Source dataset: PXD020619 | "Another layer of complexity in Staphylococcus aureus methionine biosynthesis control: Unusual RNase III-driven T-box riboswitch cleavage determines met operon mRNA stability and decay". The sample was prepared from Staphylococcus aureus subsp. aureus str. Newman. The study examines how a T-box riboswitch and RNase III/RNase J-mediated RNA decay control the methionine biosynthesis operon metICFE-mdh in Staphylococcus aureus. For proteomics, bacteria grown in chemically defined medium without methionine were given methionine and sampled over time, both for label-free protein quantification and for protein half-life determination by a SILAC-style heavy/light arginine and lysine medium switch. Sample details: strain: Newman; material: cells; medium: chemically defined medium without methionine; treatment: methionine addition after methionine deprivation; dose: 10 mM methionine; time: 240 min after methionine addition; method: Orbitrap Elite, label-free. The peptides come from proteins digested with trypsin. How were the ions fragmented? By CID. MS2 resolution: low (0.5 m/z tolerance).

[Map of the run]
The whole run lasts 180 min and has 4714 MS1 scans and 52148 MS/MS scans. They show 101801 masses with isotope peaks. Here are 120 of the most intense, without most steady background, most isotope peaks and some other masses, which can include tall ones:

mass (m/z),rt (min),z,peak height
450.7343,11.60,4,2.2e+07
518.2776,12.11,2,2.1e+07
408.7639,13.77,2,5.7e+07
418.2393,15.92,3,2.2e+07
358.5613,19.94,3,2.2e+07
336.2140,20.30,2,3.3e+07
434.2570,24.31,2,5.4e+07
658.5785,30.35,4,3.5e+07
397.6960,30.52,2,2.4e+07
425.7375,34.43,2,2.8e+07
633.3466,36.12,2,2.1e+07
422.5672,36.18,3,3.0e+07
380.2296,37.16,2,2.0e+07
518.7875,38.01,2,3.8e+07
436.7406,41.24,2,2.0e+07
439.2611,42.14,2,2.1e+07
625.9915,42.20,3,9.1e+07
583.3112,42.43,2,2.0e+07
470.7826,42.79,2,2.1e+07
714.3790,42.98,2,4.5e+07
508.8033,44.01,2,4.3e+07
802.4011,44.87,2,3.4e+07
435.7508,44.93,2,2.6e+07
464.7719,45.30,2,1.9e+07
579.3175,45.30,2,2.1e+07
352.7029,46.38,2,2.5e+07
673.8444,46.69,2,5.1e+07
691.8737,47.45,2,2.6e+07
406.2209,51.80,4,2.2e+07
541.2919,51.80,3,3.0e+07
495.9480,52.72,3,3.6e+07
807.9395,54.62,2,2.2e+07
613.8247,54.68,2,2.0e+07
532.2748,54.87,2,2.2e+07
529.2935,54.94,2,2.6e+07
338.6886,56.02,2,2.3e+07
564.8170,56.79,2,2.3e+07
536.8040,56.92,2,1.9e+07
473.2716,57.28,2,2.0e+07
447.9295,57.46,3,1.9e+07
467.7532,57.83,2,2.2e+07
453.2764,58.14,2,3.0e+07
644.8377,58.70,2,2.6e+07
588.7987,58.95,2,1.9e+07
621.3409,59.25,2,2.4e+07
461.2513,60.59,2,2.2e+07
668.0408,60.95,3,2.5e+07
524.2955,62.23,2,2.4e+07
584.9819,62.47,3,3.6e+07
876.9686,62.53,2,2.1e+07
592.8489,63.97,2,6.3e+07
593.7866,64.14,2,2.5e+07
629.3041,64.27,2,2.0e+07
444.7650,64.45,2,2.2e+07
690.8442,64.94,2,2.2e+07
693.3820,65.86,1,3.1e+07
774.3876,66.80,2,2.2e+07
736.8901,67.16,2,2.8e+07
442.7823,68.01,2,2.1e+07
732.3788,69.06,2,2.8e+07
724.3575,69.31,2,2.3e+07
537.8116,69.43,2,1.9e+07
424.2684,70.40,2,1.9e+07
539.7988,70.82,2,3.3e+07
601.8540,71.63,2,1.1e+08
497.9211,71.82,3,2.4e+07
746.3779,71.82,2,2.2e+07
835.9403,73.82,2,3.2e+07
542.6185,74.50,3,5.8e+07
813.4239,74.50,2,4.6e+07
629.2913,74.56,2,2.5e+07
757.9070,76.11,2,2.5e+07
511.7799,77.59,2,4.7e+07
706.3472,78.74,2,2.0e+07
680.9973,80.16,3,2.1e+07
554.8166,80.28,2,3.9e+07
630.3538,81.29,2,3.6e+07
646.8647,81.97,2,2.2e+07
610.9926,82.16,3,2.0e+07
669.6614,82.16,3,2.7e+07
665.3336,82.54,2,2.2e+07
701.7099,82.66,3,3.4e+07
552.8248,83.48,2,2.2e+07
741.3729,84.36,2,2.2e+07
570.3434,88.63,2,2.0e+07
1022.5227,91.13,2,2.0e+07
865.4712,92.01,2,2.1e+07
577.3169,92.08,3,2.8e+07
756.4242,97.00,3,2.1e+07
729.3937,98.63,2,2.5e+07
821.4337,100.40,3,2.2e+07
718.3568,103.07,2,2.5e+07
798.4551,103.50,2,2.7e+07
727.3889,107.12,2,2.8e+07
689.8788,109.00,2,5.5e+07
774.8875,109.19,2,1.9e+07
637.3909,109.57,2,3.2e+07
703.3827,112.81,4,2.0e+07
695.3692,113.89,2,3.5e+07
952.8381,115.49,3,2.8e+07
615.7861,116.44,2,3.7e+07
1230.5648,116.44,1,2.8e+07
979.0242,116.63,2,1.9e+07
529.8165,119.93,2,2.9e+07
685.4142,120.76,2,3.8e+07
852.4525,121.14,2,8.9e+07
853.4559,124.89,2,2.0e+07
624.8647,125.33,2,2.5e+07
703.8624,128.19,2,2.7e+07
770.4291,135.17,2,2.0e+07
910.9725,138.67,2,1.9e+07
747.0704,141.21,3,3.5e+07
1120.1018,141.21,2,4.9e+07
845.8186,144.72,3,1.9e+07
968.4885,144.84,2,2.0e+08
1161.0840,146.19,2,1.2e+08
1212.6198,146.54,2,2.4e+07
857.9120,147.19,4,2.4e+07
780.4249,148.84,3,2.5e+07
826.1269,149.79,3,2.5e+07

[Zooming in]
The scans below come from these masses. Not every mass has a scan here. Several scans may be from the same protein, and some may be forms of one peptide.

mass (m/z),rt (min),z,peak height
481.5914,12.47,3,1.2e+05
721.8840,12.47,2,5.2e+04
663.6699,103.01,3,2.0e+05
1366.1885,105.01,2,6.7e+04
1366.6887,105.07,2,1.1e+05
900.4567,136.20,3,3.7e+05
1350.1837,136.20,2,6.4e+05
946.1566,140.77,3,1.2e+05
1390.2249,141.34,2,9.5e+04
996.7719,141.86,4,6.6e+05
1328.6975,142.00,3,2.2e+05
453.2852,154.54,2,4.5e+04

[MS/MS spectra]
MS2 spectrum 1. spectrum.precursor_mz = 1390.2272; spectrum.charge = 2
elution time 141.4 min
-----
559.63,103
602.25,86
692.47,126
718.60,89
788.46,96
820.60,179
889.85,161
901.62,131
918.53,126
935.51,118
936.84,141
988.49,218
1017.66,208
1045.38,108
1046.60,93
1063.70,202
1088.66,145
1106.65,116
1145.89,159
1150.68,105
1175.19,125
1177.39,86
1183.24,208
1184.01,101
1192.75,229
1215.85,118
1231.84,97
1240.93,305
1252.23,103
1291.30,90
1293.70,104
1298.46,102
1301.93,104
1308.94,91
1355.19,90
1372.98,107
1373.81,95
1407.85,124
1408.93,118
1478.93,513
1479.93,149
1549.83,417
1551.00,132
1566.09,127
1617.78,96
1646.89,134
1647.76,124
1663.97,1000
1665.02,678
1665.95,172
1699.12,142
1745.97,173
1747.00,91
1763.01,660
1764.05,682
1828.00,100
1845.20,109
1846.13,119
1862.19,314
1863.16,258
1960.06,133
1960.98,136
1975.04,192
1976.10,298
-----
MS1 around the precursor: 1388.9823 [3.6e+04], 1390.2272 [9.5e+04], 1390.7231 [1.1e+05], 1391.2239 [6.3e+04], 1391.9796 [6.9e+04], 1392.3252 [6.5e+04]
Suggested sequence: LADDNYLLVVNAANTEKDFNWILK
Confidence: 90%
Explained peaks: 692.47 = b_6 | 788.46 = b_7-NH3 | 820.60 = y_6 | 901.62 = b_8-NH3 | 918.53 = b_8 | 935.51 = y_7 | 1017.66 = b_9 | 1063.70 = y_8 | 1088.66 = a_10 | 1183.24 = y_20²⁺ | 1192.75 = y_9 | 1240.93 = y_21²⁺ | 1293.70 = y_10 | 1298.46 = y_22²⁺ | 1301.93 = b_12 | 1407.85 = y_11 | 1408.93 = y_11 13C | 1478.93 = y_12 | 1479.93 = y_12 13C | 1549.83 = y_13 | 1551.00 = y_13 13C | 1646.89 = y_14-NH3 | 1647.76 = y_14-NH3 13C | 1663.97 = y_14 | 1665.02 = y_14 13C | 1745.97 = y_15-NH3 | 1747.00 = y_15-NH3 13C | 1763.01 = y_15 | 1764.05 = y_15 13C | 1828.00 = b_17-NH3 | 1862.19 = y_16 | 1863.16 = y_16 13C | 1960.06 = b_18 | 1960.98 = b_18 13C | 1975.04 = y_17

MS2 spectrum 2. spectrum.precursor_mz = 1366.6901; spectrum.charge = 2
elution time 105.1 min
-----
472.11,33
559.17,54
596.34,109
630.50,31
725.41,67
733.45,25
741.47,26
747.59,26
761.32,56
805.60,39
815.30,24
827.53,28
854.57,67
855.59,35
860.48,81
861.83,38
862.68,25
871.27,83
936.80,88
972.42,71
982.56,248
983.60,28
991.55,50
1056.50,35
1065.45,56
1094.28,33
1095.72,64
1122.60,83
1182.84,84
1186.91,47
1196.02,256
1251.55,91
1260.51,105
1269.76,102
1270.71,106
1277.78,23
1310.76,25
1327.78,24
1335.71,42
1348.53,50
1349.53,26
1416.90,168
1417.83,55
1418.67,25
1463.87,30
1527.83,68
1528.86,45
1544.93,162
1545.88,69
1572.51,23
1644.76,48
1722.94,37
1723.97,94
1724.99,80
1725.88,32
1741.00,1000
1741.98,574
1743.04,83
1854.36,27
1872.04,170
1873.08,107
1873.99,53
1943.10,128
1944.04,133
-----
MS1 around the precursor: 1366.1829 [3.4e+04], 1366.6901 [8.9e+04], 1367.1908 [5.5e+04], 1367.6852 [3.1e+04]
Suggested sequence: IVEFGGWAMPVQ[Deamidated]FSSIKEEHNAVR
Confidence: 85%
Explained peaks: 596.34 = y_5 | 725.41 = y_6 | 854.57 = y_7 | 855.59 = y_7 13C | 860.48 = b_8 | 982.56 = y_8 | 983.60 = y_8 13C | 991.55 = b_9 | 1094.28 = y_19²⁺ | 1095.72 = y_9 | 1122.60 = y_20²⁺ | 1182.84 = y_10 | 1196.02 = y_21²⁺ | 1260.51 = y_22²⁺ | 1269.76 = y_11 | 1270.71 = b_23-H2O²⁺ | 1416.90 = y_12 | 1417.83 = y_12 13C | 1463.87 = b_13 | 1527.83 = y_13-H2O | 1722.94 = a_16 | 1723.97 = y_15-H2O | 1741.98 = y_15 | 1743.04 = y_15 13C | 1944.04 = y_17

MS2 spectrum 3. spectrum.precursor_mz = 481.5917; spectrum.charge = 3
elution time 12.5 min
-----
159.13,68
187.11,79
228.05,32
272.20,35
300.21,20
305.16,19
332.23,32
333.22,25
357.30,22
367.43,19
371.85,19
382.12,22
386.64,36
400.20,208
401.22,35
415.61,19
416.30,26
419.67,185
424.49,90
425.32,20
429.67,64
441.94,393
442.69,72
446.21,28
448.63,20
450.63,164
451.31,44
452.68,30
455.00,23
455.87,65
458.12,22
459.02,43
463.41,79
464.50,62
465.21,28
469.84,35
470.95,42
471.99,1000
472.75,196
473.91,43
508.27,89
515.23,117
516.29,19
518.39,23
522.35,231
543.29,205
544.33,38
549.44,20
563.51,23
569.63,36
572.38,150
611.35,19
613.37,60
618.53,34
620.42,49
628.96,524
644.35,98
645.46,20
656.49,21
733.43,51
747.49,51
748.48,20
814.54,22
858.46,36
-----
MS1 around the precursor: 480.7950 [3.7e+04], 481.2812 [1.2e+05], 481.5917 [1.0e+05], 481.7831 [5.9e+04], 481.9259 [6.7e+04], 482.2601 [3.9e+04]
Suggested sequence: SVLKDQKEN[Deamidated]GAPR
Confidence: 98%
Explained peaks: 159.13 = a_2 | 187.11 = b_2 | 300.21 = b_3 | 386.64 = y_7²⁺ | 400.20 = y_4 | 401.22 = y_4 13C | 419.67 = y_11³⁺ | 441.94 = y_8-H2O²⁺ | 450.63 = y_8²⁺ | 508.27 = y_9²⁺ | 515.23 = y_5 | 516.29 = y_5 13C | 522.35 = b_9²⁺ | 543.29 = b_5 | 544.33 = b_5 13C | 572.38 = y_10²⁺ | 628.96 = y_11²⁺ | 644.35 = y_6 | 645.46 = y_6 13C

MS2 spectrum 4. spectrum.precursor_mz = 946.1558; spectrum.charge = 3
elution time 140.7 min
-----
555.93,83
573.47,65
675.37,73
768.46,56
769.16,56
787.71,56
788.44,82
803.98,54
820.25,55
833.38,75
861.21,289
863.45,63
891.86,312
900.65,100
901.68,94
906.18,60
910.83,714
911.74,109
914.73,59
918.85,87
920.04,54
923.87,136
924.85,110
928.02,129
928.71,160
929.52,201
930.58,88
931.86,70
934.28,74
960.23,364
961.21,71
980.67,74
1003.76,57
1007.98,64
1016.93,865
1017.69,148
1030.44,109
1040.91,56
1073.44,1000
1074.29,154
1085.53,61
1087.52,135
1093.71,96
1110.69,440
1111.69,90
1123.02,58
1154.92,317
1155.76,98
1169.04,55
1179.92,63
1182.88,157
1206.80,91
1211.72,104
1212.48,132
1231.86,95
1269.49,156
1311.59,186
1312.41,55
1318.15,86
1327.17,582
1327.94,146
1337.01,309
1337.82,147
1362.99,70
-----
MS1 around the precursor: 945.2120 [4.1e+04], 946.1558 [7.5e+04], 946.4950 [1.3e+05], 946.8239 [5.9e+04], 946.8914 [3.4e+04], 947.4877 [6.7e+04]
Suggested sequence: LADDNYLLVVNAANTEK[Carbamidomethyl]DFNWILK
Confidence: 35%
Not ruled out: LADDNYLLVVNAANTEKD[Carbamidomethyl]FNWILK 15%; LADDNYLLVVNAANTE[Carbamidomethyl]KDFNWILK 15%; LADDNYLLVVNAANTEKDFNWILK[Carbamidomethyl] 5%
The peaks do not settle the modification site.
Explained peaks (top candidate): 768.46 = y_12²⁺ | 788.44 = b_7-NH3 | 803.98 = y_13²⁺ | 861.21 = y_14²⁺ | 910.83 = y_15²⁺ | 960.23 = y_16²⁺ | 1016.93 = y_17²⁺ | 1073.44 = y_18²⁺ | 1154.92 = y_19²⁺ | 1211.72 = y_20²⁺ | 1269.49 = y_21²⁺ | 1327.17 = y_22²⁺

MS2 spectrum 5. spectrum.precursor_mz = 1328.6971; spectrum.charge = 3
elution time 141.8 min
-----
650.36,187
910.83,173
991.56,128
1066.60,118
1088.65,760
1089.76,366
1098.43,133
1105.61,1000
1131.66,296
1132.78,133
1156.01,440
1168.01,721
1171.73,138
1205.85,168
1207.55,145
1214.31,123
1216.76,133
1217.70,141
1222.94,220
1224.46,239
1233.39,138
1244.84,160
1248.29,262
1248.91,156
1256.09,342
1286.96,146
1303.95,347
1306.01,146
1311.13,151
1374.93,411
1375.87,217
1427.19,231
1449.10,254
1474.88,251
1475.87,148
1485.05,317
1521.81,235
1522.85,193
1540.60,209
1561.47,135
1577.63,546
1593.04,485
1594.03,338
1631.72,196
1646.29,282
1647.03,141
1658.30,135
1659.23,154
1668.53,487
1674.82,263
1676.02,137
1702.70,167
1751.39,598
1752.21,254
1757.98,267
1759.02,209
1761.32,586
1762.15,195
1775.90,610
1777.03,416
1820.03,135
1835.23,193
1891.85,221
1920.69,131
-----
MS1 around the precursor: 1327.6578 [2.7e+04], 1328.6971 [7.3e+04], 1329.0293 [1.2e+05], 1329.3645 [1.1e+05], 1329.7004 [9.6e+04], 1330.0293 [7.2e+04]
Suggested sequence: LEAGLPLHGQDLTESITPYEGGIAFASKPLIDADFIGK
Confidence: 99%
Explained peaks: 650.36 = y_6 | 910.83 = y_18²⁺ | 991.56 = y_9 | 1088.65 = y_10 | 1089.76 = y_10 13C | 1131.66 = b_11 | 1132.78 = b_11 13C | 1156.01 = y_22²⁺ | 1168.01 = y_33³⁺ | 1216.76 = y_11 | 1244.84 = b_12 | 1248.29 = y_36³⁺ | 1256.09 = y_24²⁺ | 1303.95 = y_12 | 1306.01 = b_25²⁺ | 1374.93 = y_13 | 1375.87 = y_13 13C | 1427.19 = y_27²⁺ | 1449.10 = b_28²⁺ | 1474.88 = b_14 | 1475.87 = b_14 13C | 1485.05 = y_28²⁺ | 1521.81 = y_14 | 1522.85 = y_14 13C | 1577.63 = y_30²⁺ | 1593.04 = y_15 | 1594.03 = y_15 13C | 1646.29 = y_31²⁺ | 1647.03 = a_16 | 1674.82 = b_16 | 1676.02 = b_16 13C | 1702.70 = y_32²⁺ | 1751.39 = y_33²⁺ | 1757.98 = b_17-H2O | 1761.32 = b_34²⁺ | 1775.90 = b_17 | 1777.03 = b_17 13C | 1820.03 = y_18

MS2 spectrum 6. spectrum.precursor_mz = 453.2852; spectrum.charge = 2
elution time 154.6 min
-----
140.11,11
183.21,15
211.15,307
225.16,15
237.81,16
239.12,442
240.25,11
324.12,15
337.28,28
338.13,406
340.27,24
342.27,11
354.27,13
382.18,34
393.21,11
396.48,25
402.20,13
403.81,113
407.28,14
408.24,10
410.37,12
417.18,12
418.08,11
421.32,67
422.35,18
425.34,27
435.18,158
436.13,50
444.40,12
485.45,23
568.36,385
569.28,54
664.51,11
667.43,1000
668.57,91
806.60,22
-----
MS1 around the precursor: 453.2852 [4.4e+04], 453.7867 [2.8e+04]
Suggested sequence: [Delta:H(2)C(2)]-VLVFFVR
Confidence: 65%
Explained peaks: 211.15 = a_2 | 239.12 = b_2 | 338.13 = b_3 | 421.32 = y_3 | 422.35 = y_3 13C | 485.45 = b_4 | 568.36 = y_4 | 569.28 = y_4 13C | 667.43 = y_5 | 668.57 = y_5 13C

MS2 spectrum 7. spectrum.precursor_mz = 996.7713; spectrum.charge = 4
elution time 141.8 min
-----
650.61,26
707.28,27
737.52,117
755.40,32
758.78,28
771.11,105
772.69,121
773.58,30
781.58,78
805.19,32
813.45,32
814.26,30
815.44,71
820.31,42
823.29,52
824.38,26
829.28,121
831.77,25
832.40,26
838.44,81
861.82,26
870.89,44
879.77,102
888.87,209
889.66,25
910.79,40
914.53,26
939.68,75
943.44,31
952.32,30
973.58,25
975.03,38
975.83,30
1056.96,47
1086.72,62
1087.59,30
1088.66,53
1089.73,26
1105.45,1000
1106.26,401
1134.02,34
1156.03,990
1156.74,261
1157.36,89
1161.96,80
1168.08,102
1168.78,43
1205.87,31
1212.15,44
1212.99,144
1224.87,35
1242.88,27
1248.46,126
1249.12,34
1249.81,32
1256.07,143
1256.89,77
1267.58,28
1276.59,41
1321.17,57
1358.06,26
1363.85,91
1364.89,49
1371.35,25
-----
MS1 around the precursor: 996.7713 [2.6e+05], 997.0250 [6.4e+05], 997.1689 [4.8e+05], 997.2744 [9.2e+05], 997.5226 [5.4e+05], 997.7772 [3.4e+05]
The same neutral mass as scan 5, in a different charge state and at about the same time. Shared peaks include that scan's y_10, y_22²⁺ and y_24²⁺.
Suggested sequence: LEAGLPLHGQDLTESITPYEGGIAFASKPLIDADFIGK
Confidence: 90%
Explained peaks: 771.11 = y_22³⁺ | 813.45 = b_8-H2O | 973.58 = y_9-H2O | 975.03 = y_19²⁺ | 1088.66 = y_10 | 1089.73 = y_10 13C | 1105.45 = y_21²⁺ | 1156.03 = y_22²⁺ | 1212.15 = y_23²⁺ | 1256.07 = y_24²⁺

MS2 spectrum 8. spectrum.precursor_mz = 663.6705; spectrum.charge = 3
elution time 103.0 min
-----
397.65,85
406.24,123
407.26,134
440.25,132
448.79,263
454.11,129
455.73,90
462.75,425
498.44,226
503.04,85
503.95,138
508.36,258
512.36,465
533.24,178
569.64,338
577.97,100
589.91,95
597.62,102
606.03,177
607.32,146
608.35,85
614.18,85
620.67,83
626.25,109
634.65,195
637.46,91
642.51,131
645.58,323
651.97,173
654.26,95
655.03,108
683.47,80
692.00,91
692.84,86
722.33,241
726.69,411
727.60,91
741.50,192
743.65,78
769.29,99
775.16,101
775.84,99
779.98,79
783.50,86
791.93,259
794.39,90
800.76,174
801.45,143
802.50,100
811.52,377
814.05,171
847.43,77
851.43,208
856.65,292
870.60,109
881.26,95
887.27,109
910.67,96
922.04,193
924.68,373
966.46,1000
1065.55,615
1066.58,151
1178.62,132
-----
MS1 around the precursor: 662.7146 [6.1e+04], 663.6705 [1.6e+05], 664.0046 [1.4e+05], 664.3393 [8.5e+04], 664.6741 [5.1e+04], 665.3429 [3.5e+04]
Suggested sequence: ARDLINQLVDEDVTEMK
Confidence: 99%
Explained peaks: 406.24 = b_7²⁺ | 407.26 = y_3 | 462.75 = b_8²⁺ | 508.36 = y_4 | 512.36 = b_9²⁺ | 533.24 = y_9²⁺ | 569.64 = b_10²⁺ | 589.91 = y_10²⁺ | 607.32 = y_5 | 634.65 = b_11²⁺ | 683.47 = b_6 | 692.00 = b_12²⁺ | 722.33 = y_6 | 741.50 = b_13²⁺ | 791.93 = b_14²⁺ | 811.52 = b_7 | 847.43 = b_15-H2O²⁺ | 851.43 = y_7 | 856.65 = b_15²⁺ | 922.04 = b_16²⁺ | 924.68 = b_8 | 966.46 = y_8 | 1065.55 = y_9 | 1066.58 = y_9 13C | 1178.62 = y_10

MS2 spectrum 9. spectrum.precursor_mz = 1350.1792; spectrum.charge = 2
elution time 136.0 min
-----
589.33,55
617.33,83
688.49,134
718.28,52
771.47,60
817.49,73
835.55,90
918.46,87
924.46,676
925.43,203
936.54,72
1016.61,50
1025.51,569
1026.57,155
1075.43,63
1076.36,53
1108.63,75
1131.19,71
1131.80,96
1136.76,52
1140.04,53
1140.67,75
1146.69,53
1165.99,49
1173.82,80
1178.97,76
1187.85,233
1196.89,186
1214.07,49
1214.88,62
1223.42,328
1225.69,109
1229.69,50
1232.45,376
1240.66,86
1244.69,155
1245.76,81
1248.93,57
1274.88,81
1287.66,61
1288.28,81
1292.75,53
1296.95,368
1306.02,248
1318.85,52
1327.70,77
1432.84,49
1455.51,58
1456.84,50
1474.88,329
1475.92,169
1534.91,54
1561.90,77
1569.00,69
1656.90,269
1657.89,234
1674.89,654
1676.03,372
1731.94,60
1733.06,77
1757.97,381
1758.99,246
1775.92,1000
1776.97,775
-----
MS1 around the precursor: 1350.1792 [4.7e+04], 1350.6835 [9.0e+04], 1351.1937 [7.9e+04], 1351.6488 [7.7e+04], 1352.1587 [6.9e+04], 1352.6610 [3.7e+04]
Relative to scan 5, this peptide measures about 1284.73 Da lighter. The peaks in common include that scan's b_12, b_14, b_16 and b_17. Shifted by that mass, divided by the ion's charge: scan 5's y_33²⁺ to 1108.63 (y_21²⁺ here).
Suggested sequence: LEAGLPLHGQDLTESITPYEGGIAFA
Confidence: 99%
Explained peaks: 924.46 = y_9 | 925.43 = y_9 13C | 1016.61 = b_10 | 1025.51 = y_10 | 1026.57 = y_10 13C | 1108.63 = y_21²⁺ | 1131.80 = b_11 or b_22-NH3²⁺ | 1140.04 = b_22²⁺ | 1196.89 = b_23²⁺ | 1225.69 = y_12 | 1232.45 = b_24²⁺ | 1244.69 = b_12 | 1245.76 = b_12 13C | 1327.70 = b_13-H2O | 1456.84 = b_14-H2O | 1474.88 = b_14 | 1475.92 = b_14 13C | 1561.90 = b_15 | 1656.90 = b_16-H2O | 1674.89 = b_16 | 1676.03 = b_16 13C | 1757.97 = b_17-H2O | 1758.99 = b_17-H2O 13C | 1775.92 = b_17 | 1776.97 = b_17 13C

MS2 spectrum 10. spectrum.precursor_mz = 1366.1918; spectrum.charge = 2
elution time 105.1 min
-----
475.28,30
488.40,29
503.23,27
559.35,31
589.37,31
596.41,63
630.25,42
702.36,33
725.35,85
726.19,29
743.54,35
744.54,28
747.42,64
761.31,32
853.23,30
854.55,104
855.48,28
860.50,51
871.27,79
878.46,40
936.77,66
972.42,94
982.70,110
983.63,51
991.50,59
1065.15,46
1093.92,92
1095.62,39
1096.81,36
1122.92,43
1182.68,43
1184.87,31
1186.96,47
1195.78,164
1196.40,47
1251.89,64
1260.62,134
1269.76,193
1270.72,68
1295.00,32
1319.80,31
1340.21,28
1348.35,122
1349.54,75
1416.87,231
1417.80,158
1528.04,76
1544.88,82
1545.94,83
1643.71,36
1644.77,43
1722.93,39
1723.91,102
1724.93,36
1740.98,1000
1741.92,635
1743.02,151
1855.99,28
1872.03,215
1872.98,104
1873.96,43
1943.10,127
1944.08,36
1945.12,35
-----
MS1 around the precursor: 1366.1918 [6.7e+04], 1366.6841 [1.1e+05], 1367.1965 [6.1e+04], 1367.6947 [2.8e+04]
Compared with scan 2, this peptide measures about 1.00 Da lighter. The peaks in common include that scan's y_7, y_8, y_9, y_10, y_11, y_12, y_19²⁺ and y_21²⁺.
Suggested sequence: IVEFGGWAMPVQFSSIKEEHNAVR
Confidence: 99%
Explained peaks: 596.41 = y_5 | 725.35 = y_6 | 726.19 = y_6 13C | 854.55 = y_7 | 855.48 = y_7 13C | 860.50 = b_8 | 871.27 = y_15²⁺ | 936.77 = y_16²⁺ | 972.42 = y_17²⁺ | 982.70 = y_8 | 983.63 = y_8 13C | 991.50 = b_9 | 1065.15 = y_18²⁺ | 1093.92 = y_19²⁺ | 1095.62 = y_9 | 1182.68 = y_10 | 1195.78 = y_21²⁺ | 1269.76 = y_11 | 1270.72 = y_11 13C | 1416.87 = y_12 | 1417.80 = y_12 13C | 1544.88 = y_13 | 1545.94 = y_13 13C | 1722.93 = y_15-H2O | 1723.91 = y_15-NH3 | 1724.93 = y_15-NH3 13C | 1740.98 = y_15 | 1741.92 = y_15 13C | 1872.03 = y_16 | 1872.98 = y_16 13C | 1943.10 = y_17 | 1944.08 = y_17 13C

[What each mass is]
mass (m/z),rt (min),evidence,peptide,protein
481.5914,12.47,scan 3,SVLKDQKEN[Deamidated]GAPR,gcvT
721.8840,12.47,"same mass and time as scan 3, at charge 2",SVLKDQKEN[Deamidated]GAPR,gcvT
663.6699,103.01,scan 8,ARDLINQLVDEDVTEMK,gcvT
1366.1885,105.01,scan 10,IVEFGGWAMPVQFSSIKEEHNAVR,gcvT
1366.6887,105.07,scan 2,IVEFGGWAMPVQ[Deamidated]FSSIKEEHNAVR,gcvT
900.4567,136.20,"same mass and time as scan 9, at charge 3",LEAGLPLHGQDLTESITPYEGGIAFA,gcvT
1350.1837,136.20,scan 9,LEAGLPLHGQDLTESITPYEGGIAFA,gcvT
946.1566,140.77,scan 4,LADDNYLLVVNAANTEK[Carbamidomethyl]DFNWILK (only a guess),"gcvT, if the peptide is right"
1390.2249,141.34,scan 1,LADDNYLLVVNAANTEKDFNWILK,gcvT
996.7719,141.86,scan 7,LEAGLPLHGQDLTESITPYEGGIAFASKPLIDADFIGK,gcvT
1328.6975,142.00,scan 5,LEAGLPLHGQDLTESITPYEGGIAFASKPLIDADFIGK,gcvT
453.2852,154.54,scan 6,[Delta:H(2)C(2)]-VLVFFVR (uncertain),"SAV1352, if the peptide is right"

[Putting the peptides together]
- Scans 1, 2, 3, 5, 7, 8, 9 and 10: 6 peptides of Aminomethyltransferase (gcvT, A6QH81). These scans cover residues 21-44, 106-129, 155-171 and 233-283 of its 363 residues. Scan 4 may belong here too.